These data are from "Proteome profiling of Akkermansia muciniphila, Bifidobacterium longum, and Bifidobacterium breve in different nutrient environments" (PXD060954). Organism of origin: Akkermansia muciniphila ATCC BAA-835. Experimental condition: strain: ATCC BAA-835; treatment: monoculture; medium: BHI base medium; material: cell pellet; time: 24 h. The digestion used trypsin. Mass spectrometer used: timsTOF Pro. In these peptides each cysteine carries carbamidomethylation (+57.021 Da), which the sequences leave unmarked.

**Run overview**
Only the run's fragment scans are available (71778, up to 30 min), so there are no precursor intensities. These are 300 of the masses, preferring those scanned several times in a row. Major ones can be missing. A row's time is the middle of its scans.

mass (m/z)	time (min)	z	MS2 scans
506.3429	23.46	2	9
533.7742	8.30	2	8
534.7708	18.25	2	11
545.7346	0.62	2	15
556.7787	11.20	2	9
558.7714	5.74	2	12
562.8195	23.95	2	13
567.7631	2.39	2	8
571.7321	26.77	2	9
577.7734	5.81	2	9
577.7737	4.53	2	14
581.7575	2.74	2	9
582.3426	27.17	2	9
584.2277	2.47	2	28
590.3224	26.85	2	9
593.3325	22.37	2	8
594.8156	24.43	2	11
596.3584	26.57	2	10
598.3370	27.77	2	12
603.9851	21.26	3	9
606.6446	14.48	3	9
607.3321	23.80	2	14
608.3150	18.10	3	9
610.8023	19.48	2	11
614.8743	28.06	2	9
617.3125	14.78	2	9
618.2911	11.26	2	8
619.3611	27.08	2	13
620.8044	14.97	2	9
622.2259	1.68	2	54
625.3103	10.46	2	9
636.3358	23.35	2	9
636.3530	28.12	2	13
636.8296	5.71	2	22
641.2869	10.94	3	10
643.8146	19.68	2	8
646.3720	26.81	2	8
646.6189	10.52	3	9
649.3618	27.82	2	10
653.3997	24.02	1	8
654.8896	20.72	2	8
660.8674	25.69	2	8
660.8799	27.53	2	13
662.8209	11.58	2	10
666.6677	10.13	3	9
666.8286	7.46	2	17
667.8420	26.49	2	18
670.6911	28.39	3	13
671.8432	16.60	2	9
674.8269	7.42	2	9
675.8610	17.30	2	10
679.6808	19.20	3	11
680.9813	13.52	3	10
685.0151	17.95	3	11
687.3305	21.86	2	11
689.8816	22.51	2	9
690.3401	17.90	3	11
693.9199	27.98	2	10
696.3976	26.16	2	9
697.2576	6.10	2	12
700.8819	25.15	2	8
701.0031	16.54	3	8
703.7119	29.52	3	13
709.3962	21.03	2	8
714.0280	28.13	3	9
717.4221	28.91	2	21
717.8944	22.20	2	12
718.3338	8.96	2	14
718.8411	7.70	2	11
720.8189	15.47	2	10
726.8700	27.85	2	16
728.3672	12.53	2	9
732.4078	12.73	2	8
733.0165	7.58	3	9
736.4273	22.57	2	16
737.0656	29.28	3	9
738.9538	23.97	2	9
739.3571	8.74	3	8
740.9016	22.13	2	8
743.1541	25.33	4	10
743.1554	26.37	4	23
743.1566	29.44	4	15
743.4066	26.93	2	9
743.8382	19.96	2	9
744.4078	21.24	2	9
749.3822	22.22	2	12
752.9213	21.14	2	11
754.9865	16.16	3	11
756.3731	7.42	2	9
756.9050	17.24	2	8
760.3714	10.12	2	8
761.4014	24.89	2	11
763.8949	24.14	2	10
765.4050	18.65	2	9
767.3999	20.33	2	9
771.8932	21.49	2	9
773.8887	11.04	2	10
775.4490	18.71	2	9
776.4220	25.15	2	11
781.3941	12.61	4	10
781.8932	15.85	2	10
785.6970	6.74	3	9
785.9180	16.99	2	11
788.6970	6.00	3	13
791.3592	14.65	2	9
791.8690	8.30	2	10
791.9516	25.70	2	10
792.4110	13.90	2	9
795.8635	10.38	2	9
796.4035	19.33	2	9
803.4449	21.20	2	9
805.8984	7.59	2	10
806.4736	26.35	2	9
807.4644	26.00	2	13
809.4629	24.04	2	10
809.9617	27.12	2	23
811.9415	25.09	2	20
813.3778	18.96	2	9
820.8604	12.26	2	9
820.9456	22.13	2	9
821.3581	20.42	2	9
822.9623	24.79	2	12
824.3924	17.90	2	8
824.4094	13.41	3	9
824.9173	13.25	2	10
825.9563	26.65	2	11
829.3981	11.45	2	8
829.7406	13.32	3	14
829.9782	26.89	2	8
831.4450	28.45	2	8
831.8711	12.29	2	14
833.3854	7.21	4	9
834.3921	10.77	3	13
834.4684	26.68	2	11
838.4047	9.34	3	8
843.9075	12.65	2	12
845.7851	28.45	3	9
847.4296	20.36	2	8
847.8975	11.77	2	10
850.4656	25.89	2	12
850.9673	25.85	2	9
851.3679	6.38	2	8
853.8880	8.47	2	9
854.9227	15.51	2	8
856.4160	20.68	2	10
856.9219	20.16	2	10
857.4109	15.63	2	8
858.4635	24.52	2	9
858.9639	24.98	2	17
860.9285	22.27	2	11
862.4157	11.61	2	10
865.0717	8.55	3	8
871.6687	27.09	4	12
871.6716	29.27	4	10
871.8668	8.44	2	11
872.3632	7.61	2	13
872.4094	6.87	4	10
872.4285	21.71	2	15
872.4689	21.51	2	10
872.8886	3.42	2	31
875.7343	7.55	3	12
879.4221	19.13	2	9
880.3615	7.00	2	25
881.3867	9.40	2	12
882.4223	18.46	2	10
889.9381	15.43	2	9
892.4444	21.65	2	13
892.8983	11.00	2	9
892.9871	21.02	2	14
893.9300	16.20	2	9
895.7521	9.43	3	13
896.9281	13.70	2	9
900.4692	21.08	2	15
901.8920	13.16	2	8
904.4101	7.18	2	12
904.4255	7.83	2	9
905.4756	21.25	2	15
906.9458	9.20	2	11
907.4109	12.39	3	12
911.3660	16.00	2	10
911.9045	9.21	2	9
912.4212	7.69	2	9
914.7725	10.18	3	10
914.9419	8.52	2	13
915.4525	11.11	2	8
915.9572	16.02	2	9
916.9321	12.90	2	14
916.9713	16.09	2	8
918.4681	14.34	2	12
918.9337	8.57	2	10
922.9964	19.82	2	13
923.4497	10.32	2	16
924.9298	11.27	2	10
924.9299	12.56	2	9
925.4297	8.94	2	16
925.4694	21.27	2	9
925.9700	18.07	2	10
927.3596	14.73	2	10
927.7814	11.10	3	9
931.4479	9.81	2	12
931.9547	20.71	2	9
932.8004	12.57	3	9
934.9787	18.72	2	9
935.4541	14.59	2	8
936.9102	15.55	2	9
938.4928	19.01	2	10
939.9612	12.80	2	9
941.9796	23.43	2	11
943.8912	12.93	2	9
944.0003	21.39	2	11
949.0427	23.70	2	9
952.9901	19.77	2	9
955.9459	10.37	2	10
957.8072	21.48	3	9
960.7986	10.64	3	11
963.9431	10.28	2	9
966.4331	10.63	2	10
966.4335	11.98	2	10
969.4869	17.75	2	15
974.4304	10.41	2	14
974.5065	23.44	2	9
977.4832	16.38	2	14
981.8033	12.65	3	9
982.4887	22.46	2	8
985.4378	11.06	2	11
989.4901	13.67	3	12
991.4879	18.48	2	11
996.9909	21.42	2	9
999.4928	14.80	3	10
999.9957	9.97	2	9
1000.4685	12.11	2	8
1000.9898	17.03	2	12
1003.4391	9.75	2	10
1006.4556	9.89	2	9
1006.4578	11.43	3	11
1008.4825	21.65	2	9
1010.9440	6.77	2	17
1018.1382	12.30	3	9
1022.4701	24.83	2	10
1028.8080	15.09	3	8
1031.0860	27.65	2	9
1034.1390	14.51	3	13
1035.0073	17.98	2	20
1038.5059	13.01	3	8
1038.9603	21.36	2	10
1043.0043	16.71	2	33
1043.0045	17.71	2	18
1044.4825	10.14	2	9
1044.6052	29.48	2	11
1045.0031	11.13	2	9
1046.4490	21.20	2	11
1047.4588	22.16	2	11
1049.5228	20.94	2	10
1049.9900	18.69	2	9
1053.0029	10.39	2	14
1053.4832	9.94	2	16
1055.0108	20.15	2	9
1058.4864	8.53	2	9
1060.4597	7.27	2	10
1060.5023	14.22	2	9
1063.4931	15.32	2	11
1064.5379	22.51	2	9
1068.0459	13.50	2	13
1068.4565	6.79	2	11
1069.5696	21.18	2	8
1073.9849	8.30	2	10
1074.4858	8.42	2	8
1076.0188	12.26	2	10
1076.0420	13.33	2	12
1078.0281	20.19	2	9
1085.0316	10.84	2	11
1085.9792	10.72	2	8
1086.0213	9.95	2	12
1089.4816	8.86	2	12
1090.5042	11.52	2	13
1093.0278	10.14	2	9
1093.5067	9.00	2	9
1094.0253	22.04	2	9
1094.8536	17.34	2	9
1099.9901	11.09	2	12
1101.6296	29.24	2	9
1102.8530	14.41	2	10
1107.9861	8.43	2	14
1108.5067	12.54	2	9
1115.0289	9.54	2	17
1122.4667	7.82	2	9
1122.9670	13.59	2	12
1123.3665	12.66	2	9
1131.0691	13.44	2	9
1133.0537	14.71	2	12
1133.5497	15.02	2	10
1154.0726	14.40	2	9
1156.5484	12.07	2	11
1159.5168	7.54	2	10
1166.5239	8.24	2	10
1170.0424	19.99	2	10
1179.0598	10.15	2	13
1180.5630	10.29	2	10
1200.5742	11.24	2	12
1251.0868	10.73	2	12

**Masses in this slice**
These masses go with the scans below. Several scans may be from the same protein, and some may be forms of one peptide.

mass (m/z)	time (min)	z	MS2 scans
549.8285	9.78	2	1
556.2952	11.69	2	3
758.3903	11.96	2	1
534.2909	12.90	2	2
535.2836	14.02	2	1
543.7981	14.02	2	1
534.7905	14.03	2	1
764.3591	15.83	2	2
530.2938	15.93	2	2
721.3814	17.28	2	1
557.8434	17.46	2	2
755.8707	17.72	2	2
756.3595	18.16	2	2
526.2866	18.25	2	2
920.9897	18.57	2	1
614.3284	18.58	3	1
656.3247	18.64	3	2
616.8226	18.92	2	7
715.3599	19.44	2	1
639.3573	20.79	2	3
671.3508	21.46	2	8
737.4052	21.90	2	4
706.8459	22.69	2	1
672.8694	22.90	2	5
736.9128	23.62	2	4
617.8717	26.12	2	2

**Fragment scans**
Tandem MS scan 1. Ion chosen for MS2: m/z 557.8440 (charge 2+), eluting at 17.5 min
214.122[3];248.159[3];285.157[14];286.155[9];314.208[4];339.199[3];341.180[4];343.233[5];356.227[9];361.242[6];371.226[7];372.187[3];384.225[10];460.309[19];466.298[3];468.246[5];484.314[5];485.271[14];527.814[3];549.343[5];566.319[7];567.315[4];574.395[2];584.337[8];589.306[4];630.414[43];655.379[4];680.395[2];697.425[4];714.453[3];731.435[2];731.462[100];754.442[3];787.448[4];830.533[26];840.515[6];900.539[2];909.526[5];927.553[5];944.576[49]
Peaks accounted for:
731.462	y7+
944.576	y9+
630.414	y6+
830.533	y8+
460.309	y4+
285.157	b3+
485.271	b5+
384.225	b4+
356.227	a4+
371.226	internal VTGI
361.242	y3+
927.553	y9-NH3+
468.246	b5-NH3+
343.233	y3-H2O+
655.379	b7+
314.208	internal VLT
372.187	internal NVTG
248.159	y2+
754.442	b8+
First choice: AVNVTGIVLTK
Confidence: 0.99

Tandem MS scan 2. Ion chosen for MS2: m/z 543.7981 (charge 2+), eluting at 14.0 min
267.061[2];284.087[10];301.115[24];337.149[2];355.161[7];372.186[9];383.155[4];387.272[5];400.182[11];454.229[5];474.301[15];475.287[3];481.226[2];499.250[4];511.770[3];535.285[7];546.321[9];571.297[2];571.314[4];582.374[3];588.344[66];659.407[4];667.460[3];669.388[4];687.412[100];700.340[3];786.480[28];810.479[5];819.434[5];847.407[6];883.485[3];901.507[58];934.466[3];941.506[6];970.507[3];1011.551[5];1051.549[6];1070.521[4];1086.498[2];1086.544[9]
Peaks accounted for:
687.412	y6+
588.344	y5+
901.507	y8+
786.480	y7+
301.115	b3+
474.301	y4+
400.182	b4+
284.087	b3-NH3+
372.186	a4+
535.285	p-NH3++
387.272	y3+
1011.551	y9-H2O+
383.155	b4-NH3+
571.314	y5-NH3+
499.250	b5+
First choice: GQDVVNSIVR
Confidence: 0.99
Another precursor seems to contribute: TRKPVLDCIAASGLK [z=3] - y5+ 475.287, y6+ 546.321, b5+ 582.374, y7+ 659.407, b7+ 810.479, y8+ 819.434, y9+ 934.466, b8+ 970.507

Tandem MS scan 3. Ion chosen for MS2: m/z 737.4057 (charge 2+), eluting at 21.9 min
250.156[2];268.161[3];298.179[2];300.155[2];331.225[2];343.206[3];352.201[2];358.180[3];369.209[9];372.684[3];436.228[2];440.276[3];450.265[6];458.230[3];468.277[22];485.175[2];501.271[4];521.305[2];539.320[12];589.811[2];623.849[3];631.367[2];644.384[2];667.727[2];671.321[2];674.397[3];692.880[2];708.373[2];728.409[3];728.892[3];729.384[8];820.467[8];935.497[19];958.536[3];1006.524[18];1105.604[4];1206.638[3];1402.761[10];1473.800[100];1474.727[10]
Peaks accounted for:
1473.800	p+
468.277	b5+
935.497	y8+
1006.524	y9+
539.320	b6+
1402.761	y13+
369.209	b4+
820.467	y7+
450.265	b5-H2O+
1105.604	y10+
1206.638	y11+
728.892	p-NH3++
728.409	p-H2O++
268.161	b3+
250.156	b3-H2O+
692.880	y13-H2O++
521.305	b6-H2O+
First choice: APVTVAN[+0.9840]FLNLASR
Confidence: 0.90

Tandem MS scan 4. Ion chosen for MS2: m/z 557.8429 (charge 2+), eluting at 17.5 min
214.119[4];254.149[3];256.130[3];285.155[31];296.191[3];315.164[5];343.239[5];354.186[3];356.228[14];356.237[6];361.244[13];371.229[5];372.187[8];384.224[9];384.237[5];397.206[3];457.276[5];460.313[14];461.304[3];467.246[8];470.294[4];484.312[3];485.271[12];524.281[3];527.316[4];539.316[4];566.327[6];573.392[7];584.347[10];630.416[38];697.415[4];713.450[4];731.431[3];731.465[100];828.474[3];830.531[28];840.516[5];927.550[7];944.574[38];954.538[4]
The same precursor as scan 1 and at about the same time. Recurring here: scan 1's b4+, b5+, y3+, y4+, y6+, y7+, y8+ and y9+.
Peaks accounted for:
731.465	y7+
630.416	y6+
944.574	y9+
285.155	b3+
830.531	y8+
460.313	y4+
356.228	a4+
361.244	y3+
485.271	b5+
384.224	b4+
372.187	internal NVTG
573.392	y5+
927.550	y9-NH3+
315.164	internal NVT
457.276	a5+
371.229	internal VTGI
214.119	internal VN
713.450	y7-H2O+
524.281	b6-H2O+
First choice: AVNVTGIVLTK
Confidence: 0.99

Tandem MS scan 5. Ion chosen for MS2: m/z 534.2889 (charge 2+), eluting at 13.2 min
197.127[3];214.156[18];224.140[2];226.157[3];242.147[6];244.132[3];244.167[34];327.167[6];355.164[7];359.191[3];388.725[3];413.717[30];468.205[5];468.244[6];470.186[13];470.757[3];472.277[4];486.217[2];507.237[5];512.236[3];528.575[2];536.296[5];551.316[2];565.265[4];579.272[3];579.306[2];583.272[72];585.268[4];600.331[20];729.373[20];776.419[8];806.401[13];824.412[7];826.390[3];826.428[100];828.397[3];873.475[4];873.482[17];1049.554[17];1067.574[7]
Peaks accounted for:
826.428	y8+
583.272	internal PEGALD
244.167	y2+
413.717	y8++
729.373	y7+
600.331	y6+
214.156	a2+
806.401	b8-H2O+
824.412	b8+
1067.574	p+
242.147	b2+
468.244	b4+
472.277	y4+
579.272	b6-NH3+
359.191	y3+
224.140	b2-H2O+
First choice: QLPEGALDPK
Confidence: 0.99

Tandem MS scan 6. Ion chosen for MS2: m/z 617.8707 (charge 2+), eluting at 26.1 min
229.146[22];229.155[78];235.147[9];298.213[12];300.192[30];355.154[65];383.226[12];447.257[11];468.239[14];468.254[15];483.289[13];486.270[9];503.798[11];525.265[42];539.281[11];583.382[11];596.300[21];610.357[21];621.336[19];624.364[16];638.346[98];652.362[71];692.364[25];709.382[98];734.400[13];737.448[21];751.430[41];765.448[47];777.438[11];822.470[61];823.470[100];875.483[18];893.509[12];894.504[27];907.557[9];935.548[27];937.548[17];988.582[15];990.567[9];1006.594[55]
Peaks accounted for:
823.470	y8-NH3+
229.155	y2+
652.362	b6+
822.470	b8+
1006.594	b10+
765.448	b7+
525.265	internal PEQLG
300.192	y3+
935.548	b9+
937.548	y9+
988.582	b10-H2O+
298.213	b3+
583.382	y6+
907.557	a9+
First choice: IALPEQLGIAPL
Confidence: 0.99

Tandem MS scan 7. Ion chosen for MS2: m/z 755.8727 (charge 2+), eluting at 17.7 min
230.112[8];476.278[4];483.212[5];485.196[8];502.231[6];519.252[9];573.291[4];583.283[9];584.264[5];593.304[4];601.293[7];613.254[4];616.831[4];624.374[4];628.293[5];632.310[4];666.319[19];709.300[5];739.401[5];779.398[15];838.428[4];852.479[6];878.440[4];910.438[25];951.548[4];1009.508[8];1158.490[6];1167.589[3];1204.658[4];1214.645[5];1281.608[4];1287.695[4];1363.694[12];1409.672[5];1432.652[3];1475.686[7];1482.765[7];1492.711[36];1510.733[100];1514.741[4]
Peaks accounted for:
1510.733	p+
910.438	y8+
666.319	y6+
779.398	y7+
519.252	y5+
583.283	b6-H2O+
1009.508	y9+
230.112	b2+
485.196	b5-NH3+
601.293	b6+
502.231	b5+
1409.672	y13+
584.264	b6-NH3+
632.310	y12-H2O++
1281.608	y12+
1167.589	y11+
First choice: TQNGTVMIFDTAGR
Confidence: 0.90

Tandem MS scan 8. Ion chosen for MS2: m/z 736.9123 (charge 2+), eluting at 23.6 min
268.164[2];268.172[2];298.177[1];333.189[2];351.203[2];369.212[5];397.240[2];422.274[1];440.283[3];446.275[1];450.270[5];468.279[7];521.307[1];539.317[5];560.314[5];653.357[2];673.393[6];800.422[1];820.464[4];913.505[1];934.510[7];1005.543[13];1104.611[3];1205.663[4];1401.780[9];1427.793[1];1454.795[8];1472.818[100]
Compared with scan 3, this peptide measures about 0.99 Da lighter. Recurring here: that scan's b3+, b4+, b5+, b6+ and y7+. Shifted by that mass: that scan's y8+ to 934.510, y9+ to 1005.543, y10+ to 1104.611, y11+ to 1205.663, y13+ to 1401.780.
Peaks accounted for:
1472.818	p+
1005.543	y9+
1401.780	y13+
934.510	y8+
468.279	b5+
673.393	y6+
450.270	b5-H2O+
539.317	b6+
369.212	b4+
560.314	y5+
820.464	y7+
1205.663	y11+
1104.611	y10+
440.283	a5+
268.164	b3+
351.203	b4-H2O+
653.357	b7+
333.189	y3+
397.240	internal PVTV
800.422	b8+
446.275	y4+
521.307	b6-H2O+
913.505	b9+
298.177	internal PVT
First choice: APVTVANFLNLASR
Confidence: 0.99

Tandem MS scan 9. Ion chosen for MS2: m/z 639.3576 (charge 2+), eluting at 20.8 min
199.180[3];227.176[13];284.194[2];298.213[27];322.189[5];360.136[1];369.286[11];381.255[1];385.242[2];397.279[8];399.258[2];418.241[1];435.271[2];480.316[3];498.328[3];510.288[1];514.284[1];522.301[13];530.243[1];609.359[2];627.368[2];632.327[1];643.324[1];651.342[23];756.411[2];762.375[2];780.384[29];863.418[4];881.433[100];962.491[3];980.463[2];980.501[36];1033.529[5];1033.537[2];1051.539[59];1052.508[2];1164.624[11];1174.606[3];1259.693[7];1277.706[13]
Peaks accounted for:
881.433	y7+
1051.539	y9+
980.501	y8+
780.384	y6+
298.213	b3+
651.342	y5+
227.176	b2+
522.301	y4+
1277.706	p+
1164.624	y10+
369.286	a4+
397.279	b4+
1033.529	y9-H2O+
322.189	y2+
863.418	y7-H2O+
498.328	b5+
962.491	y8-H2O+
199.180	a2+
480.316	b5-H2O+
385.242	internal LAVT
756.411	b7+
762.375	y6-H2O+
609.359	b6-H2O+
435.271	y3+
627.368	b6+
284.194	internal LAV
418.241	y3-NH3+
360.136	internal TEE
First choice: LLAVTEESLFR
Confidence: 0.99

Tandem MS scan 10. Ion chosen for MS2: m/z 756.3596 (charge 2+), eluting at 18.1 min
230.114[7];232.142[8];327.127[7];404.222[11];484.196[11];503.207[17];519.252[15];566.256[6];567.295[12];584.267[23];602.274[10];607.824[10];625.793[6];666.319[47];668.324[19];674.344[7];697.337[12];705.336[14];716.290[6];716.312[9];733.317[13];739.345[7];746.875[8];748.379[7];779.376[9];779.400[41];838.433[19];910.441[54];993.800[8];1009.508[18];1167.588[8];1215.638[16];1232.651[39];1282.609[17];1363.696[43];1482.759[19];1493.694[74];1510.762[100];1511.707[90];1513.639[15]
Against scan 7, this peptide measures about 0.97 Da heavier. Recurring here: scan 7's b2+, y5+, y6+, y7+, y8+, y9+ and y11+. Moved by the same mass: that scan's b5+ to 503.207, b6+ to 602.274, y12+ to 1282.609.
Peaks accounted for:
1511.707	p+
910.441	y8+
666.319	y6+
779.400	y7+
584.267	b6-H2O+
1009.508	y9+
1282.609	y12+
503.207	b5+
519.252	y5+
733.317	b7+
697.337	y13-NH3++
404.222	y4+
602.274	b6+
232.142	y2+
1167.588	y11+
230.114	b2+
327.127	b3-H2O+
716.290	b7-NH3+
First choice: TQN[+0.9840]GTVMIFDTAGR
Confidence: 0.99

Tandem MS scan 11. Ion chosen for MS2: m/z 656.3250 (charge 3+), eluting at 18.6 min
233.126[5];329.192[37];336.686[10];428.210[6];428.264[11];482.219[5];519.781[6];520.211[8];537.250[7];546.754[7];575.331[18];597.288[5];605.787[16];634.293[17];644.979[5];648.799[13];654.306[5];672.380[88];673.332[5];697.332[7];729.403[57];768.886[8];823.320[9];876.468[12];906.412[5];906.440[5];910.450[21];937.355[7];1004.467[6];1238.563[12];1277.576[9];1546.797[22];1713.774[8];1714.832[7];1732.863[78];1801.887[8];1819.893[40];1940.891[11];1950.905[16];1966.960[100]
Peaks accounted for:
1966.960	p+
672.380	y6+
1732.863	y16+
729.403	y7+
1819.893	y17+
329.192	y3+
1546.797	y14+
910.450	y17++
575.331	y5+
876.468	y8+
1238.563	b11+
428.264	y4+
1277.576	b12-H2O+
1801.887	y17-H2O+
537.250	b10-H2O++
482.219	b9++
First choice: FSGEGEKLDQFGPFVPGR
Confidence: 0.99

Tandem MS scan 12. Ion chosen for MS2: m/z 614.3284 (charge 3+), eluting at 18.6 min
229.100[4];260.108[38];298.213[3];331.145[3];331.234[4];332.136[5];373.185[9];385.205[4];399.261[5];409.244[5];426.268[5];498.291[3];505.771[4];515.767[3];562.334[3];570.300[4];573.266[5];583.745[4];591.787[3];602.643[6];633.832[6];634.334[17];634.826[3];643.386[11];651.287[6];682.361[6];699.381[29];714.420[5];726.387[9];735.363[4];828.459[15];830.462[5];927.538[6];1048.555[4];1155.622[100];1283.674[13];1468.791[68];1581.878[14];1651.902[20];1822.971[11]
Peaks accounted for:
1155.622	y11+
1468.791	y14+
260.108	b3+
699.381	y13++
634.334	y12-NH3++
828.459	y8+
1581.878	y15+
643.386	y6+
373.185	b4+
726.387	y14-NH3++
927.538	y9+
633.832	y12-H2O++
714.420	y7+
229.100	internal PM
298.213	internal LAI
First choice: GMALAIEPMVNAGRPSVK
Confidence: 0.90

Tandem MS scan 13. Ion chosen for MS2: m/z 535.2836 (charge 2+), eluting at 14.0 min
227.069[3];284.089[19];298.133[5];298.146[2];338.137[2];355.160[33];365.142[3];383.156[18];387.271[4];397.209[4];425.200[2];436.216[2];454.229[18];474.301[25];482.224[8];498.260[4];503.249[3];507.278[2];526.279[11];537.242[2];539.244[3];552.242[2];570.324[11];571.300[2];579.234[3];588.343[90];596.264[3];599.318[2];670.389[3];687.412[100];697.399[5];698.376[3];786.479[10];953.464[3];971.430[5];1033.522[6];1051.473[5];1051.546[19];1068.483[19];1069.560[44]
Relative to scan 2, this peptide measures about 17.03 Da lighter. Shared peaks include that scan's y3+, y4+, y5+, y6+ and y7+. Shifted by that mass: that scan's b3+ to 284.089, b4+ to 383.156, b5+ to 482.224.
Peaks accounted for:
687.412	y6+
588.343	y5+
1069.560	p+
355.160	a4+
474.301	y4+
284.089	b3+
454.229	a5+
383.156	b4+
526.279	p-H2O++
786.479	y7+
482.224	b5+
387.271	y3+
498.260	y9-NH3++
670.389	y6-NH3+
579.234	b6-NH3+
596.264	b6+
365.142	b4-H2O+
425.200	internal Q[-17.0265]DVV
First choice: GQ[-17.0265]DVVNSIVR
Confidence: 0.70
Next best: something else, probability 0.30

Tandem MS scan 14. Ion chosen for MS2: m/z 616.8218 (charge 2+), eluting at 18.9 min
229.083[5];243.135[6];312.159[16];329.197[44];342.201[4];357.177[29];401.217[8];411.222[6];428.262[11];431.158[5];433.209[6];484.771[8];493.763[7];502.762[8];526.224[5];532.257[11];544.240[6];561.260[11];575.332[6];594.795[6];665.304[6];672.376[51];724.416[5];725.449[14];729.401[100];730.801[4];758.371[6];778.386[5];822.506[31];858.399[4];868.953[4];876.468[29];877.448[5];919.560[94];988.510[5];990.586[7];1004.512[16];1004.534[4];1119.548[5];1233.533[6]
Against scan 11, the neutral mass is about 734.32 Da lighter. The peaks in common include that scan's y3+, y4+, y5+, y6+, y7+ and y8+.
Peaks accounted for:
729.401	y7+
672.376	y6+
329.197	y3+
876.468	y8+
357.177	b3+
561.260	b5+
428.262	y4+
502.762	y9++
401.217	internal GPFV
575.332	y5+
544.240	b5-NH3+
1119.548	y10+
1004.534	y9+
First choice: LDQFGPFVPGR
Confidence: 0.99
Another precursor seems to contribute: ELAPPPPLSAIK [z=2] - b2+ 243.135, b4+ 411.222, y7+ 725.449, y8+ 822.506, y9+ 919.560

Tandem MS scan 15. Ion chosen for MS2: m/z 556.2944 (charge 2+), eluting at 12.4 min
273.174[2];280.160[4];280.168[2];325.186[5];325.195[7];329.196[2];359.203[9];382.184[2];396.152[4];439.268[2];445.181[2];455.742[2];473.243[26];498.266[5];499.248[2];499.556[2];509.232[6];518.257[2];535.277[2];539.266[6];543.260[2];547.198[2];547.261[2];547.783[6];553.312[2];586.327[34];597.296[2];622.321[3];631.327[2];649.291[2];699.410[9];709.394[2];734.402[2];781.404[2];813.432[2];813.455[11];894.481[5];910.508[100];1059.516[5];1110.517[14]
Peaks accounted for:
910.508	y8+
586.327	y5+
473.243	y4+
813.455	y7+
359.203	y3+
699.410	y6+
509.232	b5-NH3+
547.783	p-NH3++
325.186	internal PNL
396.152	b4-NH3+
622.321	b6-NH3+
First choice: SNPNLLNPSR
Confidence: 0.99

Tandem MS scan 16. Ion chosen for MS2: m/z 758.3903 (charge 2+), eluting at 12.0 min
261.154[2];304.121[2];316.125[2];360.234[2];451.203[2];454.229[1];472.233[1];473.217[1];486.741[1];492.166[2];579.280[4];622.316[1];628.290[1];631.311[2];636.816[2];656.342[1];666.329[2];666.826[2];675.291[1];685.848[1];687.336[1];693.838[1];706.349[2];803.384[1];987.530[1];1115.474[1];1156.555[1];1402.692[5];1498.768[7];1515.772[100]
Peaks accounted for:
1515.772	p+
1402.692	y13+
666.826	y12++ iso1
666.329	y12++
261.154	y2+
1156.555	b11+
472.233	y4-NH3+
473.217	b5+
First choice: IAAGCGRPLMEVNK
Confidence: 0.90

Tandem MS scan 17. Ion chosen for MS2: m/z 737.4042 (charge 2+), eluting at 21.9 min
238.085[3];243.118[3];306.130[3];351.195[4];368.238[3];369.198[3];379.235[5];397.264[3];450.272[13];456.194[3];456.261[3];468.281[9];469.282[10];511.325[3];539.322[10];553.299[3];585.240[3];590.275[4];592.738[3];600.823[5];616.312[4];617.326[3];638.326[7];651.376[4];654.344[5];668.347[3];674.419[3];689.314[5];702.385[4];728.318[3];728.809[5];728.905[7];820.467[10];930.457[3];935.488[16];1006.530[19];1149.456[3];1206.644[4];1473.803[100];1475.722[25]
The same precursor as scan 3 and at about the same time. Shared peaks include that scan's b5+, b6+, y7+, y8+, y9+ and y11+.
Peaks accounted for:
1473.803	p+
1006.530	y9+
935.488	y8+
450.272	b5-H2O+
539.322	b6+
820.467	y7+
468.281	b5+
654.344	b7+
1206.644	y11+
553.299	y10++
511.325	a6+
First choice: APVTVAN[+0.9840]FLNLASR
Confidence: 0.90

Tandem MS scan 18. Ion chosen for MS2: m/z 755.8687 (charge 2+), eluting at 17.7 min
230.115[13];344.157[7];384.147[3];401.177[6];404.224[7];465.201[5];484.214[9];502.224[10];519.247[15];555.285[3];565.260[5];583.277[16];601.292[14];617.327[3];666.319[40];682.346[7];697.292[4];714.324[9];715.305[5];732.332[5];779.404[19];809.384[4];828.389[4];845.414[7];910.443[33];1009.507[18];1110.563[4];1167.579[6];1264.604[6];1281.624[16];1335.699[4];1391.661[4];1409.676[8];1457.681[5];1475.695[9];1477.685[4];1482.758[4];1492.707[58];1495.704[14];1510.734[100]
Same precursor as scan 7 and at about the same time. The peaks in common include that scan's y5+, y6+, y7+, y8+, y9+, y11+, y12+ and y13+.
Peaks accounted for:
1510.734	p+
666.319	y6+
910.443	y8+
779.404	y7+
1009.507	y9+
583.277	b6-H2O+
1281.624	y12+
519.247	y5+
601.292	b6+
230.115	b2+
502.224	b5+
714.324	b7-H2O+
484.214	b5-H2O+
1409.676	y13+
344.157	b3+
845.414	b8+
404.224	y4+
401.177	b4+
1264.604	y12-NH3+
1167.579	y11+
732.332	b7+
715.305	b7-NH3+
1110.563	y10+
1391.661	y13-H2O+
828.389	b8-NH3+
384.147	b4-NH3+
First choice: TQNGTVMIFDTAGR
Confidence: 0.99

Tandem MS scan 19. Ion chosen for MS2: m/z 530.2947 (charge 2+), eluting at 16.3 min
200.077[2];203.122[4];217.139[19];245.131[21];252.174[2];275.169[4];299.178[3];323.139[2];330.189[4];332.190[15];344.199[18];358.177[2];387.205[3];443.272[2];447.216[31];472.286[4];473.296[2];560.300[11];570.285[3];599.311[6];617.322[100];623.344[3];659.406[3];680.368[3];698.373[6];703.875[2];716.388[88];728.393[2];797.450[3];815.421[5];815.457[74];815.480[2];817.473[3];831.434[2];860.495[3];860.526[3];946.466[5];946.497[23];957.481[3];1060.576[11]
Peaks accounted for:
617.322	y7+
716.388	y8+
815.457	y9+
447.216	y5+
946.497	y10+
245.131	b2+
344.199	b3+
332.190	y4+
560.300	y6+
275.169	y3+
387.205	internal MVVG
728.393	b7+
First choice: IMVVGLN[+0.9840]GAGK
Confidence: 0.99

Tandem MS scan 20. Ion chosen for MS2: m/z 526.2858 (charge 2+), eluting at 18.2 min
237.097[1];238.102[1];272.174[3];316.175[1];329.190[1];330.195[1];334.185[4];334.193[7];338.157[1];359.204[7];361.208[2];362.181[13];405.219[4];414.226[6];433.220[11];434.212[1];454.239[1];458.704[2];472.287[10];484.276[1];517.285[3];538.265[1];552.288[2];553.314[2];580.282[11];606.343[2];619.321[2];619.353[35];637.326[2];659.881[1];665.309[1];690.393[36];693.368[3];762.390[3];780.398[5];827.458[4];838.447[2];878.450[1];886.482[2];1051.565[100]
Peaks accounted for:
1051.565	p+
690.393	y6+
619.353	y5+
362.181	b3+
433.220	b4+
580.282	b5+
472.287	y4+
359.204	y3+
414.226	y7++
780.398	b7+
334.185	a3+
405.219	y7-H2O++
827.458	y7+
762.390	b7-H2O+
693.368	b6+
517.285	p-H2O++
272.174	y2+
552.288	a5+
First choice: [-17.0265]-QLHAFLSPR
Confidence: 0.99

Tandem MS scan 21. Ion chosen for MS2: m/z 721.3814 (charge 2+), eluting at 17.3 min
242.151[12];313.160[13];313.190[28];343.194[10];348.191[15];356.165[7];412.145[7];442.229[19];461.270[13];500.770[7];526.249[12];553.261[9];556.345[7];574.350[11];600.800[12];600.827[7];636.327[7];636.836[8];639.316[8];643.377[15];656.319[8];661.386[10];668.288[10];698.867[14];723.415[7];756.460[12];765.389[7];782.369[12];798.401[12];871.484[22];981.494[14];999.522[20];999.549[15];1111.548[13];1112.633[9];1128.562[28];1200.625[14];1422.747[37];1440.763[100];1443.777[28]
Peaks accounted for: -
First choice: no reliable match

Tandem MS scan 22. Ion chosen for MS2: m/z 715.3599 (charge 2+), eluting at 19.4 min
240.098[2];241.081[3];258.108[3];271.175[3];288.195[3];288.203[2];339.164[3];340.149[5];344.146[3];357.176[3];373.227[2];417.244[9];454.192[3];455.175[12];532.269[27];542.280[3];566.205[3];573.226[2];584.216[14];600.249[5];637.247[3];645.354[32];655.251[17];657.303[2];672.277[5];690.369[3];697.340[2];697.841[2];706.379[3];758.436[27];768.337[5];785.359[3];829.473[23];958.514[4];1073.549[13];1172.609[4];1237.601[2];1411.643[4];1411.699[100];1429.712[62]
Peaks accounted for:
1429.712	p+
645.354	y5+
532.269	y4+
758.436	y6+
829.473	y7+
655.251	b6-NH3+
584.216	b5-NH3+
1073.549	y9+
455.175	b4-NH3+
417.244	y3+
340.149	b3-NH3+
672.277	b6+
768.337	b7-NH3+
958.514	y8+
1172.609	y10+
357.176	b3+
339.164	b3-H2O+
785.359	b7+
241.081	b2-NH3+
454.192	b4-H2O+
258.108	b2+
271.175	y2-NH3+
344.146	internal EVD
240.098	b2-H2O+
288.203	y2+
1237.601	b11-H2O+
First choice: QEVDEALIDELR
Confidence: 0.99

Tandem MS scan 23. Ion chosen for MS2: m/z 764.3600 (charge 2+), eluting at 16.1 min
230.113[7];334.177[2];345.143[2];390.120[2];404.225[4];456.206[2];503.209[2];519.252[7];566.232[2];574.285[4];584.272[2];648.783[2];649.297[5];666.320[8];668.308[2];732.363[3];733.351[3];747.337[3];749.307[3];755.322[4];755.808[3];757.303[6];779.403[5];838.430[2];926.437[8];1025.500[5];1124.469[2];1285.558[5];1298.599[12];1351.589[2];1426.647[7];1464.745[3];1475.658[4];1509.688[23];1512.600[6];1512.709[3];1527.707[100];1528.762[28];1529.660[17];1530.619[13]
Compared with scan 10, this peptide measures about 16.00 Da heavier. Recurring here: that scan's b2+, b5+, y4+, y5+, y6+ and y7+. Shifted by that mass: that scan's b7+ to 749.307, y8+ to 926.437, y9+ to 1025.500, y12+ to 1298.599.
Peaks accounted for:
1527.707	p+
1298.599	y12+
926.437	y8+
666.320	y6+
1426.647	y13+
519.252	y5+
230.113	b2+
779.403	y7+
1025.500	y9+
649.297	y6-NH3+
404.225	y4+
749.307	b7+
732.363	p-CH4SO++
503.209	b5+
584.272	b6-H2O+
345.143	b3+
First choice: TQN[+0.9840]GTVM[+15.9949]IFDTAGR
Confidence: 0.99

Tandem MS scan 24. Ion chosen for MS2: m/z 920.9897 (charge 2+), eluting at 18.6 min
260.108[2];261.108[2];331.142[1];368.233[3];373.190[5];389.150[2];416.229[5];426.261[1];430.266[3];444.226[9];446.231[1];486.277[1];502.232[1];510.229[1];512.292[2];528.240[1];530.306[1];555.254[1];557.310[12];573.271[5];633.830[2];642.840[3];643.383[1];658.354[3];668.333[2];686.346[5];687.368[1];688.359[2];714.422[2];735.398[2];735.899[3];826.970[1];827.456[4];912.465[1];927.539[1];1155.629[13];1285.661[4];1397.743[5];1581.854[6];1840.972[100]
The same neutral mass as scan 12, in a different charge state and at about the same time. The peaks in common include that scan's b3+, b4+, y6+, y7+, y9+, y11+ and y15+.
Peaks accounted for:
1840.972	p+
1155.629	y11+
557.310	b6+
444.226	b5+
1581.854	y15+
373.190	b4+
1397.743	y13+
416.229	a5+
686.346	b7+
430.266	y4+
642.840	y12++
658.354	a7+
714.422	y7+
668.333	b7-H2O+
260.108	b3+
633.830	y12-H2O++
912.465	p-NH3++
927.539	y9+
643.383	y6+
826.970	y16++
First choice: GMALAIEPMVNAGRPSVK
Confidence: 0.99

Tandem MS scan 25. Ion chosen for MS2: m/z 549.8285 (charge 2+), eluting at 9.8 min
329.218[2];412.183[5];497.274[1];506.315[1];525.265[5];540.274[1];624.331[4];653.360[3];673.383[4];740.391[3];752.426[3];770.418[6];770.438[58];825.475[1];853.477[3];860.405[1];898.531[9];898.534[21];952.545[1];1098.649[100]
Peaks accounted for:
1098.649	p+
770.438	y7+
898.534	y8+
525.265	internal PGEQI
412.183	internal PGEQ
673.383	y6+
624.331	internal PGEQIV
752.426	y7-H2O+
740.391	b7+
853.477	b8+
329.218	b3+
952.545	b9+
506.315	y9++
First choice: SIKPGEQIVK
Confidence: 0.99

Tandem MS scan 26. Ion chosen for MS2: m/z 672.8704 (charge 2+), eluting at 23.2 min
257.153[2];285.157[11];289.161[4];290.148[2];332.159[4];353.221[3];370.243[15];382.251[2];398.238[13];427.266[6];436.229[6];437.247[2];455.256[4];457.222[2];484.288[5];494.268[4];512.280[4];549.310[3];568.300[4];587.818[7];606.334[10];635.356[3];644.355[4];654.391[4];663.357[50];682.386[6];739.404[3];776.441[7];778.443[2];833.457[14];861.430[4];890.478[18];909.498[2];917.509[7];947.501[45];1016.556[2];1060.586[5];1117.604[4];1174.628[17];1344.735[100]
Peaks accounted for:
1344.735	p+
663.357	y7+
947.501	y11+
890.478	y10+
1174.628	y14+
370.243	a5+
833.457	y9+
398.238	b5+
285.157	b4+
606.334	y6+
776.441	y8+
587.818	y14++
436.229	y4+
427.266	a6+
682.386	b9+
1060.586	y12+
484.288	a7+
1117.604	y13+
289.161	y3+
494.268	b7-H2O+
654.391	a9+
455.256	b6+
512.280	b7+
644.355	y15++
739.404	b10+
549.310	y5+
909.498	b12+
437.247	b6-H2O+
First choice: GLGGLGGGLGGLFGGR
Confidence: 0.99

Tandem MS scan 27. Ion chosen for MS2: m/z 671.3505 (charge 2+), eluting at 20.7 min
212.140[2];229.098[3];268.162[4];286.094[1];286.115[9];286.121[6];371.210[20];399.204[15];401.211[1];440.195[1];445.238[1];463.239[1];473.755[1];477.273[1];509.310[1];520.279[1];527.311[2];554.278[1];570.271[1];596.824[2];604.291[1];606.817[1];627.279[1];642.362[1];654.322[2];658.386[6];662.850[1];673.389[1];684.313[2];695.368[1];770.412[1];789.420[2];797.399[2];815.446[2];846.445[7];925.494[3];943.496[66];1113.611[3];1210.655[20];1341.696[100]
Peaks accounted for:
1341.696	p+
943.496	y11+
1210.655	y14+
371.210	a4+
399.204	b4+
846.445	y10+
658.386	y8+
286.121	b3+
268.162	internal PGL
229.098	b2+
1113.611	y13+
684.313	b7+
789.420	y9+
527.311	y6-NH3+
662.850	p-NH3++
520.279	y12-NH3++
First choice: MPGLPGMGGGLGGLK
Confidence: 0.99

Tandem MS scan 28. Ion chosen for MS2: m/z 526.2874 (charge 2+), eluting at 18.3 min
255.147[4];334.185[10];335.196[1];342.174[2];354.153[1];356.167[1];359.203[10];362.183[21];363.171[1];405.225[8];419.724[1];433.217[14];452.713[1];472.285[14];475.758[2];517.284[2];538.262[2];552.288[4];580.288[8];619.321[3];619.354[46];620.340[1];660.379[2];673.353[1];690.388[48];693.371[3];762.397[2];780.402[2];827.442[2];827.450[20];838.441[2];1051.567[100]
Same precursor as scan 20 and at about the same time. The peaks in common include scan 20's b5+, b6+, b7+, y3+, y4+, y5+, y6+ and y7+.
Peaks accounted for:
1051.567	p+
690.388	y6+
619.354	y5+
362.183	b3+
827.450	y7+
472.285	y4+
433.217	b4+
359.203	y3+
334.185	a3+
405.225	y7-H2O++
580.288	b5+
552.288	a5+
255.147	y2-NH3+
693.371	b6+
517.284	p-H2O++
762.397	b7-H2O+
342.174	y3-NH3+
780.402	b7+
First choice: [-17.0265]-QLHAFLSPR
Confidence: 0.99

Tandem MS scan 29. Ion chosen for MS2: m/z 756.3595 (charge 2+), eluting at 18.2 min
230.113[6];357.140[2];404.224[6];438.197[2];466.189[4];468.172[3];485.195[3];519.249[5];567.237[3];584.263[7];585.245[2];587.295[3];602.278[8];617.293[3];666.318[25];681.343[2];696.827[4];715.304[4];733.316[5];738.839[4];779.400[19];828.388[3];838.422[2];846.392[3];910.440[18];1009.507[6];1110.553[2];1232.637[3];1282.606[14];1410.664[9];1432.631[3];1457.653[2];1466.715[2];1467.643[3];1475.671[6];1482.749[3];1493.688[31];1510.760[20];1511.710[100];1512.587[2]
Same precursor as scan 10 and at about the same time. Shared peaks include scan 10's b7+, y4+, y5+, y6+, y7+, y8+, y9+ and y12+.
Peaks accounted for:
1511.710	p+
666.318	y6+
779.400	y7+
910.440	y8+
1282.606	y12+
1410.664	y13+
602.278	b6+
584.263	b6-H2O+
1009.507	y9+
404.224	y4+
230.113	b2+
519.249	y5+
733.316	b7+
696.827	y13-H2O++
715.304	b7-H2O+
828.388	b8-H2O+
846.392	b8+
485.195	b5-H2O+
585.245	b6-NH3+
1110.553	y10+
First choice: TQN[+0.9840]GTVMIFDTAGR
Confidence: 0.98

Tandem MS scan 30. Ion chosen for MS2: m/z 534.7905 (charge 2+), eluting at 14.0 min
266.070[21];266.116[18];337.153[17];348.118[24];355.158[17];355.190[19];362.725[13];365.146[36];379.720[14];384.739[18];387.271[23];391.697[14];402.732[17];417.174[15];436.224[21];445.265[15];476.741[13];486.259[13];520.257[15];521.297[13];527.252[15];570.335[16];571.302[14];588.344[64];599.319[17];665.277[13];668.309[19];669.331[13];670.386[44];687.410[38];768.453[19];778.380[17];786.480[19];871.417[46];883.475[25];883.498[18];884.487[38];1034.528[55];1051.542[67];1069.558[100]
Relative to scan 2, this peptide measures about 18.02 Da lighter. The peaks in common include scan 2's y3+, y5+, y6+ and y7+. Shifted by that mass: that scan's y8+ to 883.498.
Peaks accounted for:
588.344	y5+
670.386	y6-NH3+
687.410	y6+
365.146	b4-NH3+
387.271	y3+
786.480	y7+
883.498	y8+
384.739	y7-H2O++
778.380	b8-NH3+
570.335	y5-H2O+
665.277	b7-NH3+
First choice: GQD[-18.0106]VVNSIVR
Confidence: 0.90

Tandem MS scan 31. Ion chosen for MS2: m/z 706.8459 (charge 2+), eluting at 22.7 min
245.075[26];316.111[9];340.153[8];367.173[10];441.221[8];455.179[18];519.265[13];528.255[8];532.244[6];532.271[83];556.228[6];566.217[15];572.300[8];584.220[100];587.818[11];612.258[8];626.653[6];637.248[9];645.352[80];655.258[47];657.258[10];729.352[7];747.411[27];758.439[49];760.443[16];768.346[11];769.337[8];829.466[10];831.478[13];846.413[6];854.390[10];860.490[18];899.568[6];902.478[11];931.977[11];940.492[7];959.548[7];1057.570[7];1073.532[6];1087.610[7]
Against scan 22, the neutral mass is about 17.03 Da lighter. Recurring here: that scan's y4+, y5+, y6+, y7+ and y9+. Moved by the same mass: scan 22's b3+ to 340.153, b6+ to 655.258, b7+ to 768.346.
Peaks accounted for:
584.220	b5+
532.271	y4+
645.352	y5+
758.439	y6+
655.258	b6+
245.075	internal DE
455.179	b4+
566.217	b5-H2O+
768.346	b7+
829.466	y7+
637.248	b6-H2O+
340.153	b3+
940.492	y8-H2O+
1073.532	y9+
556.228	a5+
First choice: [-17.0265]-QEVDEALIDELR
Confidence: 0.99

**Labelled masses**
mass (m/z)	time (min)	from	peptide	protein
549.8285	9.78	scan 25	SIKPGEQIVK	ffh
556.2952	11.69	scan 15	SNPNLLNPSR	ffh
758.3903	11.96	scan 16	IAAGCGRPLMEVNK	ffh
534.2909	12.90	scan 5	QLPEGALDPK	ffh
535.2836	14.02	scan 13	GQ[-17.0265]DVVNSIVR (uncertain)	Peptidyl-prolyl cis-trans isomerase (B2UQP6), if the peptide is right
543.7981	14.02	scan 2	GQDVVNSIVR	Peptidyl-prolyl cis-trans isomerase (B2UQP6)
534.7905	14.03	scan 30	GQD[-18.0106]VVNSIVR	Peptidyl-prolyl cis-trans isomerase (B2UQP6)
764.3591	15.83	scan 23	TQN[+0.9840]GTVM[+15.9949]IFDTAGR	ffh
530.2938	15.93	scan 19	IMVVGLN[+0.9840]GAGK	ffh
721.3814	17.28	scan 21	unknown	-
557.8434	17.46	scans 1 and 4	AVNVTGIVLTK	ffh
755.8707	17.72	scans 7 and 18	TQNGTVMIFDTAGR	ffh
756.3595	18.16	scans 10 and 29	TQN[+0.9840]GTVMIFDTAGR	ffh
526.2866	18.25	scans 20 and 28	[-17.0265]-QLHAFLSPR	ffh
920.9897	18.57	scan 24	GMALAIEPMVNAGRPSVK	map
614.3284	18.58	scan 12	GMALAIEPMVNAGRPSVK	map
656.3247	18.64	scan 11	FSGEGEKLDQFGPFVPGR	ffh
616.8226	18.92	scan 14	LDQFGPFVPGR	ffh
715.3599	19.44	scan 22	QEVDEALIDELR	ffh
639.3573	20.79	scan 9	LLAVTEESLFR	map
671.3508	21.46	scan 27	MPGLPGMGGGLGGLK	ffh
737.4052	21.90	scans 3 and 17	APVTVAN[+0.9840]FLNLASR	Peptidyl-prolyl cis-trans isomerase (B2UQP6)
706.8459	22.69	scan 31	[-17.0265]-QEVDEALIDELR	ffh
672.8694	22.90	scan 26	GLGGLGGGLGGLFGGR	ffh
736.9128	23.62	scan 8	APVTVANFLNLASR	Peptidyl-prolyl cis-trans isomerase (B2UQP6)
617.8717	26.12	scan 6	IALPEQLGIAPL	map

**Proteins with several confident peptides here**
- Scans 1, 4, 5, 7, 10, 11, 14, 15, 16, 18, 19, 20, 22, 23, 25, 26, 27, 28, 29 and 31: 13 peptides of Signal recognition particle protein (ffh, B2UPS9). These scans cover residues 67-76, 101-111, 179-213, 237-247, 270-287, 360-369, 387-396, 400-413 and 448-478 of its 479 residues.
- Scans 2, 3, 8, 17 and 30: 2 peptides of Peptidyl-prolyl cis-trans isomerase (Amuc_0949, B2UQP6). These scans cover residues 51-64 and 151-160 of its 197 residues. Scan 13 may belong here too.
- Scans 6, 9, 12 and 24: 3 peptides of Methionine aminopeptidase (map, B2UQN2). These scans cover residues 125-135, 198-215 and 254-265 of its 265 residues.